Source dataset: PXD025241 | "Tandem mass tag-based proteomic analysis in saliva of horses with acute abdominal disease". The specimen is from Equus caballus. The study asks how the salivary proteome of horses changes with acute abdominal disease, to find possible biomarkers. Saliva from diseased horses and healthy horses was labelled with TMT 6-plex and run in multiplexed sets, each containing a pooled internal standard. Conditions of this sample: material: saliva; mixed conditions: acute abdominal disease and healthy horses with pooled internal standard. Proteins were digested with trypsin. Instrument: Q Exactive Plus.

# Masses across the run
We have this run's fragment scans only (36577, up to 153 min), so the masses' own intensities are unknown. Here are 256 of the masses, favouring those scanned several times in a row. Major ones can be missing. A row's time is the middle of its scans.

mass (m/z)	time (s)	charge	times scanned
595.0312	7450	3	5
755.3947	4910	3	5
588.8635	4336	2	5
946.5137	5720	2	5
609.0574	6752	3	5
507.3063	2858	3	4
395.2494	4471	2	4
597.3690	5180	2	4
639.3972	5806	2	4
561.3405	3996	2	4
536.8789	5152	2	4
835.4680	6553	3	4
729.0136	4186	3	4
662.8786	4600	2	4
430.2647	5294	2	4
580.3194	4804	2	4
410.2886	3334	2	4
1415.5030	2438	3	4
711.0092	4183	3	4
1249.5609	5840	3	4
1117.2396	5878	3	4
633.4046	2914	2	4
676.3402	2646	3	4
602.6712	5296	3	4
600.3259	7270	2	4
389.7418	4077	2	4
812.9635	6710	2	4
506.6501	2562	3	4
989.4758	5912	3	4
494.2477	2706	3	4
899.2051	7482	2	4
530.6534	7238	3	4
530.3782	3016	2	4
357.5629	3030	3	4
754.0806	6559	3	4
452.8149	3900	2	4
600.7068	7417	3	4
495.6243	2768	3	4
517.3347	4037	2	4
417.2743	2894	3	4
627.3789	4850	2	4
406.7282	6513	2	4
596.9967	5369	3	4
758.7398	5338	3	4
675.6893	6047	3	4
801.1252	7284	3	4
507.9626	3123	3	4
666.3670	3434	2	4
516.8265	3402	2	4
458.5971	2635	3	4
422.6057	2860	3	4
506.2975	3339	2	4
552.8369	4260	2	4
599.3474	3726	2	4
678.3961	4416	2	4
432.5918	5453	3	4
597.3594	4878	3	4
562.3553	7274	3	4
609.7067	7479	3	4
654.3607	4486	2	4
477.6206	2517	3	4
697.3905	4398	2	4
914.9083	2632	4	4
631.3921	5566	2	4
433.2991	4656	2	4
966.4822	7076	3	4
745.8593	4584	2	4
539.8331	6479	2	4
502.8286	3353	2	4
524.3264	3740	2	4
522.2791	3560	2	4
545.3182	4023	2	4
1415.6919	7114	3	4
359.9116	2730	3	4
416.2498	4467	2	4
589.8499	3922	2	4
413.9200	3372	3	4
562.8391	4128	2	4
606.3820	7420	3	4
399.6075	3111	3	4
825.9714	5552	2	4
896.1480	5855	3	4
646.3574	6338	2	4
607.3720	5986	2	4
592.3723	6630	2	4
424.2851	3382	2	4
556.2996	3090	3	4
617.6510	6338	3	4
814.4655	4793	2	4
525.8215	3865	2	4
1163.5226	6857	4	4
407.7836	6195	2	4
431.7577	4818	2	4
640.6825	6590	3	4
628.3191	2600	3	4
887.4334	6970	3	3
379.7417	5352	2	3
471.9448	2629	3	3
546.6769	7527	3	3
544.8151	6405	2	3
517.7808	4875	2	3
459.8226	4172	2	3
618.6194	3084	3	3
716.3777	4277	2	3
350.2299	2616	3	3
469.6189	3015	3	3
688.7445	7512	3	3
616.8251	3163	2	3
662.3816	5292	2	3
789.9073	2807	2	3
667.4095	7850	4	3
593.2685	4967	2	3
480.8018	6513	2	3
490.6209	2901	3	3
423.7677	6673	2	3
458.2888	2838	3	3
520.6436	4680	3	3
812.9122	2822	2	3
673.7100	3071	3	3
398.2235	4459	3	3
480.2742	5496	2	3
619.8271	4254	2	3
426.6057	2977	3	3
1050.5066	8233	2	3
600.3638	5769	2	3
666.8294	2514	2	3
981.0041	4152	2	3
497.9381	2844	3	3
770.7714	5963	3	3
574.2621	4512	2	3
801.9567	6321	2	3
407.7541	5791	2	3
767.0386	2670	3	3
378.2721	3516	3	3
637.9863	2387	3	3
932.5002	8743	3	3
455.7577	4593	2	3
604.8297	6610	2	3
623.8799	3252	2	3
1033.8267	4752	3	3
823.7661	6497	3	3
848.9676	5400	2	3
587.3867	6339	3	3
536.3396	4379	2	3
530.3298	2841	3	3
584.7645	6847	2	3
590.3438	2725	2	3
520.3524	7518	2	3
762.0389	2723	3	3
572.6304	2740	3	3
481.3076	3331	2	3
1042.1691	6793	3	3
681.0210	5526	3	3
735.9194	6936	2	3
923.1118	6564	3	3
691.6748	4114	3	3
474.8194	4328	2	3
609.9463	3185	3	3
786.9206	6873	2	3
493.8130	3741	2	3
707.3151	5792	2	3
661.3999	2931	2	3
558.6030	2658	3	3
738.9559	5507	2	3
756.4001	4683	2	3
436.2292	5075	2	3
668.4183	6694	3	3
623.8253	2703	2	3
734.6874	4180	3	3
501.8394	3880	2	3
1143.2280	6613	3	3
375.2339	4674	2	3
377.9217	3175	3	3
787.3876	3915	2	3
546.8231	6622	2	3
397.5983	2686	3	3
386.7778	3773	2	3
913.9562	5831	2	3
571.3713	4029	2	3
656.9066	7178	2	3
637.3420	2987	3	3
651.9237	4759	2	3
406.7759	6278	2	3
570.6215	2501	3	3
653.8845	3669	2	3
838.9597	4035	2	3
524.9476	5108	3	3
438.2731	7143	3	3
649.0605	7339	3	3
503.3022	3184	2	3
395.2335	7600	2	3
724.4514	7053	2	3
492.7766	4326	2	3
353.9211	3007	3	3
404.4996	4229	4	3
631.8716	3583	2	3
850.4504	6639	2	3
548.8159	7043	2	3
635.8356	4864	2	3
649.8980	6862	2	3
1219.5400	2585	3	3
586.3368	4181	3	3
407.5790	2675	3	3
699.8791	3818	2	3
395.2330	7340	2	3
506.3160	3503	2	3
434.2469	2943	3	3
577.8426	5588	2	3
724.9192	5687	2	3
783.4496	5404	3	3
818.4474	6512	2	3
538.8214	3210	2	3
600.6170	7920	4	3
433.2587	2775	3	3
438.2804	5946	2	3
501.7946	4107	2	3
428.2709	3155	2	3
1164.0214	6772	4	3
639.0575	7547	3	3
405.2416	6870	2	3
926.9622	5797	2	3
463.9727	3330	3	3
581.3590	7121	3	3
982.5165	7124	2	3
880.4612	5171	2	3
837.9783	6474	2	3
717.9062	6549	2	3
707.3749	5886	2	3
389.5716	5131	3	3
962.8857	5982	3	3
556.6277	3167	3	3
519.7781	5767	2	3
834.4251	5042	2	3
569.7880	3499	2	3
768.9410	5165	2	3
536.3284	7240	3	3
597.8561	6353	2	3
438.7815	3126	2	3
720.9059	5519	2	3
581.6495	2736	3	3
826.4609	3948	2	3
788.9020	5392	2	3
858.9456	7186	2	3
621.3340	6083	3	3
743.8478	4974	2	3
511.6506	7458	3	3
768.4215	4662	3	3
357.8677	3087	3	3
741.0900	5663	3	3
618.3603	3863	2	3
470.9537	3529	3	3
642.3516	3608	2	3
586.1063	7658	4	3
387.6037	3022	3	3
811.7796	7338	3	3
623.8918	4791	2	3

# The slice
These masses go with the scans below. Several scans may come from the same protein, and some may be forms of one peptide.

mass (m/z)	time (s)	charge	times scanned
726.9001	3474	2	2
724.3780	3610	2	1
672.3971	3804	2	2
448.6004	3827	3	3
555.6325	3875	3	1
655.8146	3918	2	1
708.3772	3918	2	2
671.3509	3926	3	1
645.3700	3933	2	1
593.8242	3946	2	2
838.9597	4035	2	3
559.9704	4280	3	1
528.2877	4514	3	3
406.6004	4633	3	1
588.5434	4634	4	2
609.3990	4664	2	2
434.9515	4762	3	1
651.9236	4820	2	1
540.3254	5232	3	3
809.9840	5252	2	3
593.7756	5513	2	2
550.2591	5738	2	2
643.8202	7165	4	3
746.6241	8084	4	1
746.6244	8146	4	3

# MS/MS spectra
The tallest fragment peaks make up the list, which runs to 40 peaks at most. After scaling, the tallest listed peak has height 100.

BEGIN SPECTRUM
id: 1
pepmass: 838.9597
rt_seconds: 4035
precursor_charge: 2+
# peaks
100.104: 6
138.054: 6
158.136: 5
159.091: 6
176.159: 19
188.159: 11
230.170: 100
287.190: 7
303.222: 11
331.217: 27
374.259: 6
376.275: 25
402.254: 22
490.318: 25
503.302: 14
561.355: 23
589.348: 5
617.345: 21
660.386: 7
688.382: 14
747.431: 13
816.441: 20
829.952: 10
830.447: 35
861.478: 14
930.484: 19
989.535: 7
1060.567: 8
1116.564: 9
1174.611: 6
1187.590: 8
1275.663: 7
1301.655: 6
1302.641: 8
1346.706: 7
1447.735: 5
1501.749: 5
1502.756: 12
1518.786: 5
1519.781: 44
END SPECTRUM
Peaks accounted for:
376.28,y1 +K(tmt)
490.32,y2 +N
561.36,y3 +A
747.43,y4 +W
861.48,y5 +N
989.54,y6 +Q
1060.57,y7 +A
1174.61,y8 +N
1275.66,y9 +T
1346.71,y10 +A
331.22,b1 +(tmt)-T
402.25,b2 +A
503.30,b3 +T
617.35,b4 +N
688.38,b5 +A
816.44,b6 +Q
930.48,b7 +N
1116.56,b8 +W
1187.59,b9 +A
303.22,a1
374.26,a2
589.35,a4
660.39,a5
829.95,parent-18(2+)
830.45,parent-17(2+)
159.09,W immonium
230.17,whole tag
Top candidate: (tmt)-TATNAQNWANK(tmt)
Confidence in the match: high

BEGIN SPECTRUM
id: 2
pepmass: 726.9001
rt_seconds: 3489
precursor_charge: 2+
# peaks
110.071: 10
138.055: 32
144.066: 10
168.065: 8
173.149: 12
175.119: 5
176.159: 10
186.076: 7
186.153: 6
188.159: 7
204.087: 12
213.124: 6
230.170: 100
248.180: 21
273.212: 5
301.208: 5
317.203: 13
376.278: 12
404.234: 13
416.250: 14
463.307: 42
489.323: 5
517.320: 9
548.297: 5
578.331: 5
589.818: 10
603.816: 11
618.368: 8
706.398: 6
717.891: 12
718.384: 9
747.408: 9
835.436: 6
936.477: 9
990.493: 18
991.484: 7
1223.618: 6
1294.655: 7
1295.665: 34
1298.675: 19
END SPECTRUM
Peaks accounted for:
376.28,y1 +K(tmt)
463.31,y2 +S
578.33,y3 +D
706.40,y4 +Q
835.44,y5 +E
936.48,y6 +T
317.20,b1 +(tmt)-S
404.23,b2 +S
517.32,b3 +L
618.37,b4 +T
747.41,b5 +E
990.49,b7 +QD
489.32,a3
717.89,parent-18(2+)
718.38,parent-17(2+)
230.17,whole tag
Top candidate: (tmt)-SSLTEQDSK(tmt)
Confidence in the match: high

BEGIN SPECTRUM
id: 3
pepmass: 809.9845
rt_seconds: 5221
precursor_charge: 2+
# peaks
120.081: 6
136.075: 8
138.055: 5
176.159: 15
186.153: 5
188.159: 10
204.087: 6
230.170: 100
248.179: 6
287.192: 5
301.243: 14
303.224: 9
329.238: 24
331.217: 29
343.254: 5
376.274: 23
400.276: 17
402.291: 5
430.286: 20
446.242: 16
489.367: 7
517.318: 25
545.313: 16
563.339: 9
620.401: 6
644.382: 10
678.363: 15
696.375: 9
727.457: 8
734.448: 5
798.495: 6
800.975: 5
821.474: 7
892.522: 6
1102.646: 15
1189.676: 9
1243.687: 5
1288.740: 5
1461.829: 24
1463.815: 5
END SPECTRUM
Peaks accounted for:
376.27,y1 +K(tmt)
489.37,y2 +L
620.40,y3 +M
734.45,y4 +N
821.47,y5 +S
892.52,y6 +A
1102.65,y8 +PL
1189.68,y9 +S
1288.74,y10 +V
331.22,b1 +(tmt)-T
430.29,b2 +V
517.32,b3 +S
727.46,b5 +PL
798.50,b6 +A
1243.69,b10
303.22,a1
402.29,a2
800.98,parent-18(2+)
230.17,whole tag
Top candidate: (tmt)-TVSPLASNMLK(tmt)
Confidence in the match: high

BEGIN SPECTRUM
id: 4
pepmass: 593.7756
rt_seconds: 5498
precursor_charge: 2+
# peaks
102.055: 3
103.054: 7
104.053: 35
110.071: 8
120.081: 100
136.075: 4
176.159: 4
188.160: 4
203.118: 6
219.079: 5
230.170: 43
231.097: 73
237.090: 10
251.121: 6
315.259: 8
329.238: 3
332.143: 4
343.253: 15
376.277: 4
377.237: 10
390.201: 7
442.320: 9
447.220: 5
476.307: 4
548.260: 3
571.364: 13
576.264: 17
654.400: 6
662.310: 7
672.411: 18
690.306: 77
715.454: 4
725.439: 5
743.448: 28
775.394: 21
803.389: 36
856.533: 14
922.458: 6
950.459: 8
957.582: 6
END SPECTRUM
Peaks accounted for:
237.09,y2 +MS
390.20,b1 +(tmt)-C(cam)
447.22,b2 +G
576.26,b3 +E
690.31,b4 +N
803.39,b5 +L
950.46,b6 +F
219.08,y2-18
662.31,a4
775.39,a5
922.46,a6
102.06,E immonium
104.05,M immonium
120.08,F immonium
230.17,whole tag
Top candidate: (tmt)-C(cam)GENLFMS
Confidence in the match: high

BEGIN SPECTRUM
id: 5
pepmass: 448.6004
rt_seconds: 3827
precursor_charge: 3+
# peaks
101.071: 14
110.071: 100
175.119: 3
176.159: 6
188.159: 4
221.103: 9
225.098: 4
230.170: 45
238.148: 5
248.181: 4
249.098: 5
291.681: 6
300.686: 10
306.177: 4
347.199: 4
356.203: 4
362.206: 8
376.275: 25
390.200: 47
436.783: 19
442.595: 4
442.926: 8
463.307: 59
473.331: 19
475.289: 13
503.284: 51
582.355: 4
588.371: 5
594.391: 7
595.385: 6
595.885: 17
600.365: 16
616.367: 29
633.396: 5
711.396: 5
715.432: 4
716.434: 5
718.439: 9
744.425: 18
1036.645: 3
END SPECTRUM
Peaks accounted for:
376.28,y1 +K(tmt)
463.31,y2 +S
600.37,y3 +H
300.69,y3(2+)
390.20,b1 +(tmt)-C(cam)
503.28,b2 +L
616.37,b3 +L
744.43,b4 +Q
582.36,y3-18
291.68,y3-18(2+)
711.40,y4-17
356.20,y4-17(2+)
362.21,a1
475.29,a2
588.37,a3
716.43,a4
442.60,parent-18(3+)
442.93,parent-17(3+)
225.10,internal HS
101.07,Q immonium
110.07,H immonium
230.17,whole tag
Top candidate: (tmt)-C(cam)LLQHSK(tmt)
Confidence in the match: high

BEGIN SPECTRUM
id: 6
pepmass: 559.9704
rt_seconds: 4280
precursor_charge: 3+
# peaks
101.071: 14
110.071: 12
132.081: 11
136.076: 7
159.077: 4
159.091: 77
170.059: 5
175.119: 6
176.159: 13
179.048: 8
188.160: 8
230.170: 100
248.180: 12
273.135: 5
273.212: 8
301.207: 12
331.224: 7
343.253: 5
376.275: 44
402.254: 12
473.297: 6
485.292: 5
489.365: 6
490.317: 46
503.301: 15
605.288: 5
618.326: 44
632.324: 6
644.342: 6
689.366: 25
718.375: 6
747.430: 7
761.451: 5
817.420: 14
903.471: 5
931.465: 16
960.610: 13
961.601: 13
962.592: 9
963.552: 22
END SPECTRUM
Relative to scan 1, this peptide measures about 0.98 Da heavier. Recurring here: scan 1's b2, b3, y1, y2 and y4. Moved by the same mass: scan 1's b4 to 618.33, b5 to 689.37, b6 to 817.42, b7 to 931.47.
Peaks accounted for:
376.28,y1 +K(tmt)
490.32,y2 +N
747.43,y4 +WA
402.25,b2 +(tmt)-TA
503.30,b3 +T
618.33,b4 +N(deam)
689.37,b5 +A
817.42,b6 +Q
931.47,b7 +N
473.30,y2-17
485.29,b3-18
903.47,a7
101.07,Q immonium
159.09,W immonium
230.17,whole tag
Top candidate: (tmt)-TATN(deam)AQNWANK(tmt)
Confidence in the match: high

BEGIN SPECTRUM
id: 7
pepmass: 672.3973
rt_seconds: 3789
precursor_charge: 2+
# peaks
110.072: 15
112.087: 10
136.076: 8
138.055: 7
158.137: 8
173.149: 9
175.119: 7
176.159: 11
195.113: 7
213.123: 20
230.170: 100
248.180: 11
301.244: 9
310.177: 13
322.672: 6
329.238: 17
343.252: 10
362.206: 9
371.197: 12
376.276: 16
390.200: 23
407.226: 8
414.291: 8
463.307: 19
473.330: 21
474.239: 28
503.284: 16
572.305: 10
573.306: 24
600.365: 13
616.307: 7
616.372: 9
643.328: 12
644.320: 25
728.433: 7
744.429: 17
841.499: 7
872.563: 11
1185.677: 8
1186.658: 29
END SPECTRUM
Same neutral mass as scan 5, in a different charge state. Shared peaks include that scan's b1, b2, b3, b4, y1, y2 and y3.
Peaks accounted for:
376.28,y1 +K(tmt)
463.31,y2 +S
600.37,y3 +H
728.43,y4 +Q
841.50,y5 +L
390.20,b1 +(tmt)-C(cam)
503.28,b2 +L
616.37,b3 +L
744.43,b4 +Q
362.21,a1
110.07,H immonium
230.17,whole tag
Top candidate: (tmt)-C(cam)LLQHSK(tmt)
Confidence in the match: high

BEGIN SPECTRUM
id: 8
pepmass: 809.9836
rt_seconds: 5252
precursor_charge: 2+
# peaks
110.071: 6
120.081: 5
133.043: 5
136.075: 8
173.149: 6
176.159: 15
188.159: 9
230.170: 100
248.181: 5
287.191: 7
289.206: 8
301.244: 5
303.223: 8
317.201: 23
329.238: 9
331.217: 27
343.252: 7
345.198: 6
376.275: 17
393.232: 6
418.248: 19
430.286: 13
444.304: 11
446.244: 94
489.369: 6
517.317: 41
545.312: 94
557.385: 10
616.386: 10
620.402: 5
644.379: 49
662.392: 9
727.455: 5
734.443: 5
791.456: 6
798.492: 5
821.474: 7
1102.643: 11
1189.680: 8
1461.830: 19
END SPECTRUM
Same precursor as scan 3. Recurring here: that scan's b5, b6, y1, y3, y4, y5, y8 and y9.
Peaks accounted for:
376.28,y1 +K(tmt)
620.40,y3 +ML
734.44,y4 +N
821.47,y5 +S
1102.64,y8 +PLA
1189.68,y9 +S
331.22,b1 +(tmt)-T
430.29,b2 +V
517.32,b3 +S
727.46,b5 +PL
798.49,b6 +A
303.22,a1
230.17,whole tag
Top candidate: (tmt)-TVSPLASNMLK(tmt)
Confidence in the match: high

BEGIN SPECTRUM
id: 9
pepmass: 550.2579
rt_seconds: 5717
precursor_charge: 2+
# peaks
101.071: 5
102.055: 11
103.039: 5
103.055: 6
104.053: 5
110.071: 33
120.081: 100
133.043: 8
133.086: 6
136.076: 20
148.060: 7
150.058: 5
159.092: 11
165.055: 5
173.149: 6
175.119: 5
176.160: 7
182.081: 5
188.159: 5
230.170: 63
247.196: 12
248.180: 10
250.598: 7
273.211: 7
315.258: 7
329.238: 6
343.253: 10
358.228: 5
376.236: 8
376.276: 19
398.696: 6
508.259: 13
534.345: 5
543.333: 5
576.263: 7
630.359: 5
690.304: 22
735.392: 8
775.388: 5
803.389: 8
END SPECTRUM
Relative to scan 4, the neutral mass is about 87.04 Da lighter. The peaks in common include scan 4's b3, b4 and b5. Shifted by that mass: scan 4's y2 to 150.06 (y1 here).
Peaks accounted for:
150.06,y1 +M
576.26,b3 +(tmt)-C(cam)GE
690.30,b4 +N
803.39,b5 +L
102.06,E immonium
104.05,M immonium
120.08,F immonium
133.04,C(cam) immonium
230.17,whole tag
Top candidate: (tmt)-C(cam)GENLFM
Confidence in the match: low

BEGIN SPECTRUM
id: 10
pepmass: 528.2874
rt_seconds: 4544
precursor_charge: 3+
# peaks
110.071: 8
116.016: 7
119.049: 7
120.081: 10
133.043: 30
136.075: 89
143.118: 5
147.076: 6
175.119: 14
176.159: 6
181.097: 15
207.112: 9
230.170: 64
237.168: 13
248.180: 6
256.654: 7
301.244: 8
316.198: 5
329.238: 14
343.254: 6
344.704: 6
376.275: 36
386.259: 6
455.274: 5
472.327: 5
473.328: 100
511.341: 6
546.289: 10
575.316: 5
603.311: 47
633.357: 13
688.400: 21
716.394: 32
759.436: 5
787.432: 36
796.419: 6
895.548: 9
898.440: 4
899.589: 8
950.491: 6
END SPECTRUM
Peaks accounted for:
376.28,y1 +K(tmt)
473.33,y2 +P
237.17,y2(2+)
633.36,y3 +C(cam)
796.42,y4 +Y
329.24,b1 +(tmt)-V
386.26,b2 +G
546.29,b3 +C(cam)
603.31,b4 +G
716.39,b5 +I
787.43,b6 +A
950.49,b7 +Y
301.24,a1
575.32,a4
688.40,a5
759.44,a6
133.04,C(cam) immonium
136.08,Y immonium
230.17,whole tag
Top candidate: (tmt)-VGC(cam)GIAYC(cam)PK(tmt)
Confidence in the match: high

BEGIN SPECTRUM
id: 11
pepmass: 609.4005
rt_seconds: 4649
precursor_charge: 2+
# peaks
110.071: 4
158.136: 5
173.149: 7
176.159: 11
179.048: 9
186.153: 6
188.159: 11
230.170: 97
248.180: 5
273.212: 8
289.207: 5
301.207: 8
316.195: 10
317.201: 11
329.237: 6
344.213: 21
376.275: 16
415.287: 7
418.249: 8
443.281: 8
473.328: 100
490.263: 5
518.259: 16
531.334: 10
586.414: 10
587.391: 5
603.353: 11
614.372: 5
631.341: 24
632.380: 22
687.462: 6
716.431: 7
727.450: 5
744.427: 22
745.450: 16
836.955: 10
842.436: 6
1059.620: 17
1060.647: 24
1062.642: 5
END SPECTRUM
Peaks accounted for:
376.28,y1 +K(tmt)
473.33,y2 +P
586.41,y3 +L
687.46,y4 +T
317.20,b1 +(tmt)-S
418.25,b2 +T
531.33,b3 +L
632.38,b4 +T
614.37,b4-18
727.45,b5-18
289.21,a1
230.17,whole tag
Top candidate: (tmt)-STLTLPK(tmt)
Confidence in the match: fairly high

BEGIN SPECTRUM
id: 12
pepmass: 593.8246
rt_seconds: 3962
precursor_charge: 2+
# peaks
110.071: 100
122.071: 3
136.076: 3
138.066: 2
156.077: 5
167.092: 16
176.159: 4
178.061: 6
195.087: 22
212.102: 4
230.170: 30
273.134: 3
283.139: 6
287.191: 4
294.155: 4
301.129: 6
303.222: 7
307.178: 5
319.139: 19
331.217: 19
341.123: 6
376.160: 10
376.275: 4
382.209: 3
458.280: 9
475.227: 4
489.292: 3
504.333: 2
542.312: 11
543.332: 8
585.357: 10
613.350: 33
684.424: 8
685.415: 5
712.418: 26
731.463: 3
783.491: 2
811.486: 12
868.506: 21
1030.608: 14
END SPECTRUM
Peaks accounted for:
319.14,y2 +HY
376.16,y3 +G
475.23,y4 +V
331.22,b1 +(tmt)-T
542.31,b3 +PN
613.35,b4 +A
712.42,b5 +V
811.49,b6 +V
868.51,b7 +G
301.13,y2-18
303.22,a1
585.36,a4
684.42,a5
783.49,a6
167.09,internal GH-28
195.09,internal GH
212.10,internal PN
283.14,internal PNA
294.16,internal VGH
382.21,internal PNAV
110.07,H immonium
136.08,Y immonium
230.17,whole tag
Top candidate: (tmt)-TPNAVVGHY
Confidence in the match: high

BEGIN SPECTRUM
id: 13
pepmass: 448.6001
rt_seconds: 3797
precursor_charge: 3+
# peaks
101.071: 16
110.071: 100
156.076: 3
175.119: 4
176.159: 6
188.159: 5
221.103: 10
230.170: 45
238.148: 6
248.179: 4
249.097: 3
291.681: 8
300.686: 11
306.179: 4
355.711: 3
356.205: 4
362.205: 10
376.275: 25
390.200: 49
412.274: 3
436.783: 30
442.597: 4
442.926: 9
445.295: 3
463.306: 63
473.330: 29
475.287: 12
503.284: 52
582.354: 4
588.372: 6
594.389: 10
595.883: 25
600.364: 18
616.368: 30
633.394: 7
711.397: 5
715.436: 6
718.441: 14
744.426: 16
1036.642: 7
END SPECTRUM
Same precursor as scan 5. Shared peaks include scan 5's b1, b2, b3, b4, y1, y2, y3 and y3(2+).
Peaks accounted for:
376.28,y1 +K(tmt)
463.31,y2 +S
600.36,y3 +H
300.69,y3(2+)
390.20,b1 +(tmt)-C(cam)
503.28,b2 +L
616.37,b3 +L
744.43,b4 +Q
445.30,y2-18
582.35,y3-18
291.68,y3-18(2+)
711.40,y4-17
355.71,y4-18(2+)
356.21,y4-17(2+)
362.21,a1
475.29,a2
588.37,a3
442.60,parent-18(3+)
442.93,parent-17(3+)
101.07,Q immonium
110.07,H immonium
230.17,whole tag
Top candidate: (tmt)-C(cam)LLQHSK(tmt)
Confidence in the match: high

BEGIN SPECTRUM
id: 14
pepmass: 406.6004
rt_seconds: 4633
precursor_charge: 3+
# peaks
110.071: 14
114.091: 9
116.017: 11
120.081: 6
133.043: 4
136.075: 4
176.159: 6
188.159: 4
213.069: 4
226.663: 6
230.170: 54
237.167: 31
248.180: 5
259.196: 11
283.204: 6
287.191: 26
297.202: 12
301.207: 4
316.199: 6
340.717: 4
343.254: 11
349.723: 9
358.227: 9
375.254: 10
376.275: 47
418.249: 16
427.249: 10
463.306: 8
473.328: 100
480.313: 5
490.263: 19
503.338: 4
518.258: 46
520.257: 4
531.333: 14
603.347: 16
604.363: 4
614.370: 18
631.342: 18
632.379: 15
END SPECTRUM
Same neutral mass as scan 11, at another charge and at about the same time. The peaks in common include that scan's b2, b3, b4, y1 and y2.
Peaks accounted for:
376.28,y1 +K(tmt)
473.33,y2 +P
237.17,y2(2+)
418.25,b2 +(tmt)-ST
531.33,b3 +L
632.38,b4 +T
614.37,b4-18
503.34,a3
230.17,whole tag
Top candidate: (tmt)-STLTLPK(tmt)
Confidence in the match: high

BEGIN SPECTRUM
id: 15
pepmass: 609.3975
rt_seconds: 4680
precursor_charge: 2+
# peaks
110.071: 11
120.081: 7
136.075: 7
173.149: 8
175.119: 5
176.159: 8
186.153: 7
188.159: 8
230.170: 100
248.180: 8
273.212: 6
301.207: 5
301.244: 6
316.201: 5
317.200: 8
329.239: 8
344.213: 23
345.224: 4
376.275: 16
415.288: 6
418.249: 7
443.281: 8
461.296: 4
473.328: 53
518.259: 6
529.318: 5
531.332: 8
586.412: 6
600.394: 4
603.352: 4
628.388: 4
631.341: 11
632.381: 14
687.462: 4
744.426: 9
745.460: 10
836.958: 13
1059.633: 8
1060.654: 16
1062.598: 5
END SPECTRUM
The same neutral mass as scan 14, at another charge. Shared peaks include scan 14's b2, b3, b4, y1 and y2.
Peaks accounted for:
376.28,y1 +K(tmt)
473.33,y2 +P
586.41,y3 +L
687.46,y4 +T
317.20,b1 +(tmt)-S
418.25,b2 +T
531.33,b3 +L
632.38,b4 +T
745.46,b5 +L
600.39,parent-18(2+)
230.17,whole tag
Top candidate: (tmt)-STLTLPK(tmt)
Confidence in the match: high

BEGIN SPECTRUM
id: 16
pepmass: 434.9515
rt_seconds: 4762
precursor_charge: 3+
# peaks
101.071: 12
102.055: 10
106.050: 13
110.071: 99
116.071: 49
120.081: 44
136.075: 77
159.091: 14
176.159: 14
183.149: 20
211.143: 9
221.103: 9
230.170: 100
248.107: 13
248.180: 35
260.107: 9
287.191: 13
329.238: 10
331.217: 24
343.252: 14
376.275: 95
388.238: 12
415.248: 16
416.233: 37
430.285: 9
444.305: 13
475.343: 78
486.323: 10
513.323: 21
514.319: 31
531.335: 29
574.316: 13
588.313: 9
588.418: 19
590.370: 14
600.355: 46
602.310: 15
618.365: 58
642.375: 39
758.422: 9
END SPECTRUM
Peaks accounted for:
376.28,y1 +K(tmt)
475.34,y2 +V
331.22,b1 +(tmt)-T
444.31,b2 +L
531.34,b3 +S
618.37,b4 +S
513.32,b3-18
600.36,b4-18
590.37,a4
230.17,whole tag
Top candidate: (tmt)-TLSSPLVK(tmt)
Confidence in the match: high

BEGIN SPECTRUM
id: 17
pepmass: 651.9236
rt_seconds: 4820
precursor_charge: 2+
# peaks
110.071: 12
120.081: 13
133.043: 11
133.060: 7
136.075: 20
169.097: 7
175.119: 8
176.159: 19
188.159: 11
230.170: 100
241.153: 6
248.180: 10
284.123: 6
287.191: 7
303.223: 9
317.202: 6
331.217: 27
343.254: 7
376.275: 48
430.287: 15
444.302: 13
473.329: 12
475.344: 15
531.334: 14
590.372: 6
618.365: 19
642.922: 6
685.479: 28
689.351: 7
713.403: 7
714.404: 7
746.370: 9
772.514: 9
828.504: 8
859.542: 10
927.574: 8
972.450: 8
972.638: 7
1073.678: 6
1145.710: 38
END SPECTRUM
Same neutral mass as scan 16, at another charge. Shared peaks include scan 16's b1, b2, b3, b4, y1 and y2.
Peaks accounted for:
376.28,y1 +K(tmt)
475.34,y2 +V
685.48,y4 +PL
772.51,y5 +S
859.54,y6 +S
972.64,y7 +L
331.22,b1 +(tmt)-T
444.30,b2 +L
531.33,b3 +S
618.37,b4 +S
828.50,b6 +PL
927.57,b7 +V
303.22,a1
590.37,a4
642.92,parent-18(2+)
230.17,whole tag
Top candidate: (tmt)-TLSSPLVK(tmt)
Confidence in the match: high

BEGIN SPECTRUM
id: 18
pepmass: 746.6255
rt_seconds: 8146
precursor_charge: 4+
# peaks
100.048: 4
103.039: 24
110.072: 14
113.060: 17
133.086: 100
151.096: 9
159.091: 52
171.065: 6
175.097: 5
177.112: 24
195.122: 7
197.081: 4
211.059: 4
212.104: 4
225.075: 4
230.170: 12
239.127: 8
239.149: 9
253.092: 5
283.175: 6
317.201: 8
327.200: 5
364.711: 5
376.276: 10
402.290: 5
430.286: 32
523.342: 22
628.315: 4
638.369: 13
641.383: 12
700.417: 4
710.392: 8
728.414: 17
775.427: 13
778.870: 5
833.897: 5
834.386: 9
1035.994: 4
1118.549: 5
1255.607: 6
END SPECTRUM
Peaks accounted for:
376.28,y1 +K(tmt)
523.34,y2 +F
638.37,y3 +D
775.43,y4 +H
1118.55,y7 +DEV
1255.61,y8 +H
628.32,y8(2+)
317.20,b1 +(tmt)-S
430.29,b2 +I
641.38,b4 +PN
728.41,b5 +S
833.90,y11-17(2+)
710.39,b5-18
402.29,a2
700.42,a5
212.10,internal PN
253.09,internal HD
110.07,H immonium
159.09,W immonium
230.17,whole tag
Top candidate: (tmt)-SIPNSWSDAIQNWHDEVHDFK(tmt)
Confidence in the match: high

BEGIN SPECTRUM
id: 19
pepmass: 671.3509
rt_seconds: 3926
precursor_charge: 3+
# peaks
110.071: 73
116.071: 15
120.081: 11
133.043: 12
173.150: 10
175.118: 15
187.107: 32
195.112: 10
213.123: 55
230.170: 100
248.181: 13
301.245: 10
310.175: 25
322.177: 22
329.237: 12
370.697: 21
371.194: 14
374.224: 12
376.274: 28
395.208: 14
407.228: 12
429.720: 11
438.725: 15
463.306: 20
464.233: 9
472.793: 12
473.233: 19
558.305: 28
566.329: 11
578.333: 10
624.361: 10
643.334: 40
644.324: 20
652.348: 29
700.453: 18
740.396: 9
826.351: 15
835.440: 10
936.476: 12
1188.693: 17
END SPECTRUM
Relative to scan 2, this peptide measures about 559.25 Da heavier. Shared peaks include that scan's y1, y2, y3, y5 and y6.
Peaks accounted for:
376.27,y1 +K(tmt)
463.31,y2 +S
578.33,y3 +D
835.44,y5 +EQ
936.48,y6 +T
652.35,b4
395.21,b5(2+) +H
438.73,b6(2+) +S
429.72,b6-18(2+)
473.23,b7-18(2+)
110.07,H immonium
120.08,F immonium
230.17,whole tag
Top candidate: (tmt)-TSSFHSSLTEQDSK(tmt)
Confidence in the match: high

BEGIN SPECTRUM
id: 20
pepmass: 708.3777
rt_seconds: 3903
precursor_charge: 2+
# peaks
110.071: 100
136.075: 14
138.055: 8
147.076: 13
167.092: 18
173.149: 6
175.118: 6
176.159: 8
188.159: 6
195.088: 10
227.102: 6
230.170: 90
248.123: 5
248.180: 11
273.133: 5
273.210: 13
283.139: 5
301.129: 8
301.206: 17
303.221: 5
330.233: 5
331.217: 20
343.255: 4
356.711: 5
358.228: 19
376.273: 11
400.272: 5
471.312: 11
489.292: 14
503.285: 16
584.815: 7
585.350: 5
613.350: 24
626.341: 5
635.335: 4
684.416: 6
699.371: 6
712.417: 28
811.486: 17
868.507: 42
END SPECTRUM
Compared with scan 12, the neutral mass is about 229.11 Da heavier. Shared peaks include that scan's b1, b4, b5, b6 and b7.
Peaks accounted for:
147.08,y1 +Q
248.12,y2 +T
331.22,b1 +(tmt)-T
613.35,b4 +PNA
712.42,b5 +V
811.49,b6 +V
868.51,b7 +G
503.29,b8(2+) +H
584.82,b9(2+) +Y
635.34,b10(2+) +T
626.34,b10-18(2+)
303.22,a1
400.27,a2
585.35,a4
699.37,parent-18(2+)
167.09,internal GH-28
195.09,internal GH
273.13,internal HY-28
283.14,internal PNA
301.13,internal HY
110.07,H immonium
136.08,Y immonium
230.17,whole tag
Top candidate: (tmt)-TPNAVVGHYTQ
Confidence in the match: high

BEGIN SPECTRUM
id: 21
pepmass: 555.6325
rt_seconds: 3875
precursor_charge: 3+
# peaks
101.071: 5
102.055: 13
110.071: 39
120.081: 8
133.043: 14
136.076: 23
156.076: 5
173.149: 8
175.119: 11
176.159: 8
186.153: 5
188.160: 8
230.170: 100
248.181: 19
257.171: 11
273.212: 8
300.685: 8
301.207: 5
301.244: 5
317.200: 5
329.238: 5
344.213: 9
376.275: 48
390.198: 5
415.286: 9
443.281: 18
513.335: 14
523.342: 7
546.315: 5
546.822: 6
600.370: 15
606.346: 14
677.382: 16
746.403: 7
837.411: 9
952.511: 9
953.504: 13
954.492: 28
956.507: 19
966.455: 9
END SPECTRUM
Peaks accounted for:
376.28,y1 +K(tmt)
513.34,y2 +H
257.17,y2(2+)
600.37,y3 +S
300.69,y3(2+)
344.21,b1 +(tmt)-N
443.28,b2 +V
606.35,b3 +Y
677.38,b4 +A
837.41,b5 +C(cam)
966.46,b6 +E
415.29,a2
102.06,E immonium
110.07,H immonium
133.04,C(cam) immonium
136.08,Y immonium
230.17,whole tag
Top candidate: (tmt)-NVYAC(cam)EVSHK(tmt)
Confidence in the match: high

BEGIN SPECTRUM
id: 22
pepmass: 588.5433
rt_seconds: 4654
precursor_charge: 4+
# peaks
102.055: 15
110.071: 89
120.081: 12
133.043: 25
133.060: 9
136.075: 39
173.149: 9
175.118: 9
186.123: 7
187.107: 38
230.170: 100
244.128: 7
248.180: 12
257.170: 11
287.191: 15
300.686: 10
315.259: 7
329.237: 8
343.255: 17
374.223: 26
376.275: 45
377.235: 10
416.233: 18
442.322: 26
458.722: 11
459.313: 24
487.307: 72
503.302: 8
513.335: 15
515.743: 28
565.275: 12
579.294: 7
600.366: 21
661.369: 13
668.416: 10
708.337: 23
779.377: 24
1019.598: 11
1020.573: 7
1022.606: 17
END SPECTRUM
Relative to scan 21, this peptide measures about 686.27 Da heavier. Shared peaks include that scan's y1, y2, y2(2+), y3 and y3(2+).
Peaks accounted for:
376.28,y1 +K(tmt)
513.34,y2 +H
257.17,y2(2+)
600.37,y3 +S
300.69,y3(2+)
416.23,b2 +(tmt)-AD
579.29,b3 +Y
708.34,b4 +E
779.38,b5 +A
458.72,b6(2+) +H
515.74,b7(2+) +N
565.28,b8(2+) +V
187.11,internal VS
102.06,E immonium
110.07,H immonium
133.04,C(cam) immonium
136.08,Y immonium
230.17,whole tag
Top candidate: (tmt)-ADYEAHNVYAC(cam)EVSHK(tmt)
Confidence in the match: high

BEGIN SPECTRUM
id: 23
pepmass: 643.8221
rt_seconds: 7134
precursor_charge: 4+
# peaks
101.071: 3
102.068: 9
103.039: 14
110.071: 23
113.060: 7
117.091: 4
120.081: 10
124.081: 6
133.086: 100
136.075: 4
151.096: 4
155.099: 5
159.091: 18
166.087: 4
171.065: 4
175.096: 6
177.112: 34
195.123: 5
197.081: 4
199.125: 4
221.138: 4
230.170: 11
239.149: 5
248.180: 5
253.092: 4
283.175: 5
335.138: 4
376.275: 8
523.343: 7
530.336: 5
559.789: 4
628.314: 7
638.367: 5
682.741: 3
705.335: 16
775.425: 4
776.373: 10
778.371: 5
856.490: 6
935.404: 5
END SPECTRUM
Against scan 18, the neutral mass is about 411.21 Da lighter. Shared peaks include that scan's y1, y2, y3, y4 and y8(2+).
Peaks accounted for:
376.28,y1 +K(tmt)
523.34,y2 +F
638.37,y3 +D
775.43,y4 +H
559.79,y7(2+) +DEV
628.31,y8(2+) +H
778.37,y10(2+) +NW
705.34,b4
776.37,b5 +A
856.49,y5-18
101.07,Q immonium
110.07,H immonium
120.08,F immonium
159.09,W immonium
230.17,whole tag
Top candidate: (tmt)-SWSDAIQNWHDEVHDFK(tmt)
Confidence in the match: high

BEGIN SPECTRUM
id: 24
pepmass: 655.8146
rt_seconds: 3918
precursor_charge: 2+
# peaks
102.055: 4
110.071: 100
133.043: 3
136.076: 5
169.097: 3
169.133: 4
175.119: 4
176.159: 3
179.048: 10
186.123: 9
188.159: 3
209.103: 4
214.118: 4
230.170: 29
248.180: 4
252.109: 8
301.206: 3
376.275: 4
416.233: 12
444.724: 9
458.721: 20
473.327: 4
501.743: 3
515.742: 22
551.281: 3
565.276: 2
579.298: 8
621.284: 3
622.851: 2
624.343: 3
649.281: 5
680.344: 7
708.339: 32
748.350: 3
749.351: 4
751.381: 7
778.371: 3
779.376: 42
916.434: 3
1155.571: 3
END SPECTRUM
Compared with scan 22, the neutral mass is about 1040.53 Da lighter. The peaks in common include scan 22's b2, b3, b4, b5, b6(2+), b7(2+) and b8(2+).
Peaks accounted for:
301.21,b1 +(tmt)-A
416.23,b2 +D
579.30,b3 +Y
708.34,b4 +E
779.38,b5 +A
916.43,b6 +H
458.72,b6(2+)
515.74,b7(2+) +N
565.28,b8(2+) +V
680.34,a4
751.38,a5
186.12,internal NV-28
209.10,internal AH
214.12,internal NV
252.11,internal HN
102.06,E immonium
110.07,H immonium
136.08,Y immonium
230.17,whole tag
Top candidate: (tmt)-ADYEAHNVY
Confidence in the match: high

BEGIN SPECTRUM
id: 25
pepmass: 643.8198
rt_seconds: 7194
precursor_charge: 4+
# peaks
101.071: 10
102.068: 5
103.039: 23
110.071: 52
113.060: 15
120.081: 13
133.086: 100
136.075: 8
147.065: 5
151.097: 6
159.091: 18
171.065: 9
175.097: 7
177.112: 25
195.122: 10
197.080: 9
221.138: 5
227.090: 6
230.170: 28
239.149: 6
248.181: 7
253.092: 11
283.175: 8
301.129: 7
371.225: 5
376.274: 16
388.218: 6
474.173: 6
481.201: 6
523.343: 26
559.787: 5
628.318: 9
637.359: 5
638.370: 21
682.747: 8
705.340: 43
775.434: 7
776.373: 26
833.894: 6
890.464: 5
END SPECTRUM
The same precursor as scan 23. The peaks in common include that scan's b4, b5, y1, y2, y3, y4, y7(2+) and y8(2+).
Peaks accounted for:
376.27,y1 +K(tmt)
523.34,y2 +F
638.37,y3 +D
775.43,y4 +H
388.22,y4(2+)
559.79,y7(2+) +DEV
628.32,y8(2+) +H
705.34,b4
776.37,b5 +A
833.89,y11-17(2+)
253.09,internal HD
301.13,internal NW
481.20,internal HDEV
101.07,Q immonium
110.07,H immonium
120.08,F immonium
159.09,W immonium
230.17,whole tag
Top candidate: (tmt)-SWSDAIQNWHDEVHDFK(tmt)
Confidence in the match: high

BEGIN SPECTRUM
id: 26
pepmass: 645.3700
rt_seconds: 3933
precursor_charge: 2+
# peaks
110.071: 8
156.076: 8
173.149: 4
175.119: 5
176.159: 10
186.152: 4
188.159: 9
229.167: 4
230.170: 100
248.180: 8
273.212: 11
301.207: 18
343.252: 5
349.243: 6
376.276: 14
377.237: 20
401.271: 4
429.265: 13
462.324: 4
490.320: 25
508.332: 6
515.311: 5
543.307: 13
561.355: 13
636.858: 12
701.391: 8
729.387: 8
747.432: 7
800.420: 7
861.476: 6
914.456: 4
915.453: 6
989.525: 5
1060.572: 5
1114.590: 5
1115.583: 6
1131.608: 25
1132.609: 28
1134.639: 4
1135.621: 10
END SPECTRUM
Compared with scan 1, this peptide measures about 387.18 Da lighter. Recurring here: that scan's y1, y2, y3, y4, y5 and y6. Shifted by that mass: that scan's b5 to 301.21 (b1 here), b6 to 429.27 (b2 here), b7 to 543.31 (b3 here), b8 to 729.39 (b4 here), b9 to 800.42 (b5 here).
Peaks accounted for:
376.28,y1 +K(tmt)
490.32,y2 +N
561.36,y3 +A
747.43,y4 +W
861.48,y5 +N
989.53,y6 +Q
301.21,b1 +(tmt)-A
429.27,b2 +Q
543.31,b3 +N
729.39,b4 +W
800.42,b5 +A
914.46,b6 +N
273.21,a1
401.27,a2
515.31,a3
701.39,a4
636.86,parent-17(2+)
230.17,whole tag
Top candidate: (tmt)-AQNWANK(tmt)
Confidence in the match: high

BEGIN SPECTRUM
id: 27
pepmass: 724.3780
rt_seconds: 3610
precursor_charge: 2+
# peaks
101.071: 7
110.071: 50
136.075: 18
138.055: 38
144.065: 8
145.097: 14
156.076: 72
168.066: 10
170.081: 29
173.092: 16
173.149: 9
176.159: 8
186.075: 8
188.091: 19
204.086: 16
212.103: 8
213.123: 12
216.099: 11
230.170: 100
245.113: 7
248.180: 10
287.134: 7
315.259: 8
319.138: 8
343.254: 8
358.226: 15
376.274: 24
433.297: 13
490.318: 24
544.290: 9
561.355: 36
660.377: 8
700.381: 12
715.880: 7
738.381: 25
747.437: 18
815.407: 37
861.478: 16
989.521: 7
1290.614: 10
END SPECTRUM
Compared with scan 1, this peptide measures about 229.16 Da lighter. Recurring here: that scan's y1, y2, y3, y4 and y5. Shifted by that mass: that scan's b2 to 173.09.
Peaks accounted for:
376.27,y1 +K(tmt)
490.32,y2 +N
561.36,y3 +A
747.44,y4 +W
861.48,y5 +N
173.09,b2 +TA
145.10,a2
287.13,internal ATN
101.07,Q immonium
230.17,whole tag
Top candidate: TATNAQNWANK(tmt)
Confidence in the match: high

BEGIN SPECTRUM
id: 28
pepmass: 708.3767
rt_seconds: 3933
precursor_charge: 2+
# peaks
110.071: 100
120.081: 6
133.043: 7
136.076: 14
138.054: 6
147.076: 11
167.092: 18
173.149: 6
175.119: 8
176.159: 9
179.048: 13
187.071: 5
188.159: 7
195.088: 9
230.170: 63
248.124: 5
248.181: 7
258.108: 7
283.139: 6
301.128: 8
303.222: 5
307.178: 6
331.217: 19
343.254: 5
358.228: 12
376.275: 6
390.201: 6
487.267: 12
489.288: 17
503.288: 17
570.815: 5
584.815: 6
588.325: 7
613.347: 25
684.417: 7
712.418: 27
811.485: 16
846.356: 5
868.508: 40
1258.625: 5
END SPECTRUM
Same precursor as scan 20. Shared peaks include that scan's b4, b5, b6, b7, b8(2+), b9(2+), y1 and y2.
Peaks accounted for:
147.08,y1 +Q
248.12,y2 +T
331.22,b1 +(tmt)-T
613.35,b4 +PNA
712.42,b5 +V
811.49,b6 +V
868.51,b7 +G
503.29,b8(2+) +H
584.82,b9(2+) +Y
303.22,a1
167.09,internal GH-28
195.09,internal GH
283.14,internal PNA
301.13,internal HY
110.07,H immonium
136.08,Y immonium
230.17,whole tag
Top candidate: (tmt)-TPNAVVGHYTQ
Confidence in the match: high

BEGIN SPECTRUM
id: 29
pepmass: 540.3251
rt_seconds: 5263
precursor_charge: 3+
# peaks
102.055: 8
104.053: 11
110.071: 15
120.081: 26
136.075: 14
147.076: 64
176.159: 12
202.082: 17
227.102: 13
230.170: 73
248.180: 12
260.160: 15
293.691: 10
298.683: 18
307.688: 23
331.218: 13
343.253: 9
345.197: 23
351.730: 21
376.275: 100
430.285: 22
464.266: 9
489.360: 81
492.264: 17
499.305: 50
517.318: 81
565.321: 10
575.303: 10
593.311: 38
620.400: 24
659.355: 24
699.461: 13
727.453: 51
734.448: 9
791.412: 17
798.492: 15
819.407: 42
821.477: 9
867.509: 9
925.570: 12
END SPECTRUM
The same neutral mass as scan 8, at another charge and at about the same time. The peaks in common include scan 8's b2, b3, b5, b6, y1, y3, y4 and y5.
Peaks accounted for:
376.28,y1 +K(tmt)
489.36,y2 +L
620.40,y3 +M
734.45,y4 +N
821.48,y5 +S
331.22,b1 +(tmt)-T
430.29,b2 +V
517.32,b3 +S
727.45,b5 +PL
798.49,b6 +A
499.31,b3-18
867.51,b7-18
699.46,a5
202.08,internal SN
104.05,M immonium
230.17,whole tag
Top candidate: (tmt)-TVSPLASNMLK(tmt)
Confidence in the match: high

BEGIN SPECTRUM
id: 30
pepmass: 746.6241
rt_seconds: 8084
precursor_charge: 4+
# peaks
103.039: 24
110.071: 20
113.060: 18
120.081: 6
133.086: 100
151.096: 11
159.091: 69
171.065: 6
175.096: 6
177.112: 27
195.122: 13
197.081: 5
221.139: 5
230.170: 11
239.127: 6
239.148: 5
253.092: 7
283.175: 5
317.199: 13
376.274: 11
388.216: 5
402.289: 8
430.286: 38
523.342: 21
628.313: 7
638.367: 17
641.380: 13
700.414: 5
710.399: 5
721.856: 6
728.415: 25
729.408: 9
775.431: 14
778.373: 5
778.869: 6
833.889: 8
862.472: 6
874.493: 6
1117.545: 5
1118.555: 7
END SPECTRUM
The same precursor as scan 18. The peaks in common include that scan's b4, b5, y1, y2, y3, y4, y7 and y8(2+).
Peaks accounted for:
376.27,y1 +K(tmt)
523.34,y2 +F
638.37,y3 +D
775.43,y4 +H
388.22,y4(2+)
874.49,y5 +V
1118.56,y7 +DE
628.31,y8(2+) +H
778.37,y10(2+) +NW
317.20,b1 +(tmt)-S
430.29,b2 +I
641.38,b4 +PN
728.42,b5 +S
833.89,y11-17(2+)
710.40,b5-18
402.29,a2
700.41,a5
253.09,internal HD
110.07,H immonium
120.08,F immonium
159.09,W immonium
230.17,whole tag
778.87,y10(2+) M+1
Top candidate: (tmt)-SIPNSWSDAIQNWHDEVHDFK(tmt)
Confidence in the match: high

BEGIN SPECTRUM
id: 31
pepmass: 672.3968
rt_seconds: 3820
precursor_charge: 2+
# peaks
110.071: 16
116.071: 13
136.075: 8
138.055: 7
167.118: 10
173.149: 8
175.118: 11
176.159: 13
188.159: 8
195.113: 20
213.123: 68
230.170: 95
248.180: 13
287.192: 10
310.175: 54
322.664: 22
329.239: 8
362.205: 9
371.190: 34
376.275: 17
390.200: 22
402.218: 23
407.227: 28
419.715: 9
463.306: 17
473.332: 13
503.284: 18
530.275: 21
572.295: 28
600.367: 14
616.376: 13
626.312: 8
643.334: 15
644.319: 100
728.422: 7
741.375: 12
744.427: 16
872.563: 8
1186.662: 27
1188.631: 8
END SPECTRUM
The same neutral mass as scan 5, in a different charge state and at about the same time. Recurring here: scan 5's b1, b2, b4, y1, y2 and y3.
Peaks accounted for:
376.28,y1 +K(tmt)
463.31,y2 +S
600.37,y3 +H
728.42,y4 +Q
390.20,b1 +(tmt)-C(cam)
503.28,b2 +L
744.43,b4 +LQ
362.21,a1
110.07,H immonium
230.17,whole tag
Top candidate: (tmt)-C(cam)LLQHSK(tmt)
Confidence in the match: high

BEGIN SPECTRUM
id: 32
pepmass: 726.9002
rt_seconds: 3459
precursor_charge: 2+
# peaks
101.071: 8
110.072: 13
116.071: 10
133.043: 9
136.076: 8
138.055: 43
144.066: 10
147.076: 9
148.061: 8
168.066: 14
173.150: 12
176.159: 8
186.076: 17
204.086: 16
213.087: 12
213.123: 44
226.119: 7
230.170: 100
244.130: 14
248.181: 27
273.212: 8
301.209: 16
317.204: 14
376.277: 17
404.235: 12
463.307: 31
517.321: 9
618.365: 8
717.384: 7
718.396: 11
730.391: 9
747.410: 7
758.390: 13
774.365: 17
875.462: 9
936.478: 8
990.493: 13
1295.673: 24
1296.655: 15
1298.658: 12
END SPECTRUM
The same precursor as scan 2. Recurring here: scan 2's b2, b3, b4, b5, b7, y1, y2 and y6.
Peaks accounted for:
376.28,y1 +K(tmt)
463.31,y2 +S
936.48,y6
317.20,b1 +(tmt)-S
404.24,b2 +S
517.32,b3 +L
618.37,b4 +T
747.41,b5 +E
875.46,b6 +Q
990.49,b7 +D
718.40,parent-17(2+)
101.07,Q immonium
230.17,whole tag
Top candidate: (tmt)-SSLTEQDSK(tmt)
Confidence in the match: high

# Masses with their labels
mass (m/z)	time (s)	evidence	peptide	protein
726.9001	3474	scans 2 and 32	(tmt)-SSLTEQDSK(tmt)	Ig-like domain-containing protein (A0A3Q2LJM7)
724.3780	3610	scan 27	TATNAQNWANK(tmt)	CRISP3
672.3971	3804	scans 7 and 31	(tmt)-C(cam)LLQHSK(tmt)	CRISP3
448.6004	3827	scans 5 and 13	(tmt)-C(cam)LLQHSK(tmt)	CRISP3
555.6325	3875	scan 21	(tmt)-NVYAC(cam)EVSHK(tmt)	Ig-like domain-containing protein (A0A3Q2LJM7)
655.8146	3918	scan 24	(tmt)-ADYEAHNVY	Ig-like domain-containing protein (A0A3Q2LJM7)
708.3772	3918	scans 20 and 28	(tmt)-TPNAVVGHYTQ	CRISP3
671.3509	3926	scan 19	(tmt)-TSSFHSSLTEQDSK(tmt)	Ig-like domain-containing protein (A0A3Q2LJM7)
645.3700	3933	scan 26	(tmt)-AQNWANK(tmt)	CRISP3
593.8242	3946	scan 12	(tmt)-TPNAVVGHY	CRISP3
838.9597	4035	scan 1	(tmt)-TATNAQNWANK(tmt)	CRISP3
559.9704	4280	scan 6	(tmt)-TATN(deam)AQNWANK(tmt)	CRISP3
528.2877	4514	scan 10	(tmt)-VGC(cam)GIAYC(cam)PK(tmt)	CRISP3
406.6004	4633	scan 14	(tmt)-STLTLPK(tmt)	Ig-like domain-containing protein (A0A3Q2LJM7)
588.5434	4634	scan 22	(tmt)-ADYEAHNVYAC(cam)EVSHK(tmt)	Ig-like domain-containing protein (A0A3Q2LJM7)
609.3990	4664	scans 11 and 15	(tmt)-STLTLPK(tmt)	Ig-like domain-containing protein (A0A3Q2LJM7)
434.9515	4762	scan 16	(tmt)-TLSSPLVK(tmt)	Ig-like domain-containing protein (A0A3Q2LJM7)
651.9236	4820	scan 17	(tmt)-TLSSPLVK(tmt)	Ig-like domain-containing protein (A0A3Q2LJM7)
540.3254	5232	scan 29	(tmt)-TVSPLASNMLK(tmt)	CRISP3
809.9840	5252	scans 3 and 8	(tmt)-TVSPLASNMLK(tmt)	CRISP3
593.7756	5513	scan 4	(tmt)-C(cam)GENLFMS	CRISP3
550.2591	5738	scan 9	(tmt)-C(cam)GENLFM (uncertain)	CRISP3, if the peptide is right
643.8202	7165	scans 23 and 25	(tmt)-SWSDAIQNWHDEVHDFK(tmt)	CRISP3
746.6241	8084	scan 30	(tmt)-SIPNSWSDAIQNWHDEVHDFK(tmt)	CRISP3
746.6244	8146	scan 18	(tmt)-SIPNSWSDAIQNWHDEVHDFK(tmt)	CRISP3

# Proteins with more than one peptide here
- Scans 1, 3, 4, 5, 6, 7, 8, 10, 12, 13, 18, 20, 23, 25, 26, 27, 28, 29, 30 and 31: 10 peptides of Cysteine-rich secretory protein 3 (CRISP3, O19010). These scans cover residues 51-61, 68-85, 96-124, 131-141 and 150-159 of its 245 residues. Scan 9 may belong here too.
- Scans 2, 11, 14, 15, 16, 17, 19, 21, 22, 24 and 32: 7 peptides of Ig-like domain-containing protein (A0A3Q2LJM7). These scans cover residues 86-99 and 107-137 of its 144 residues.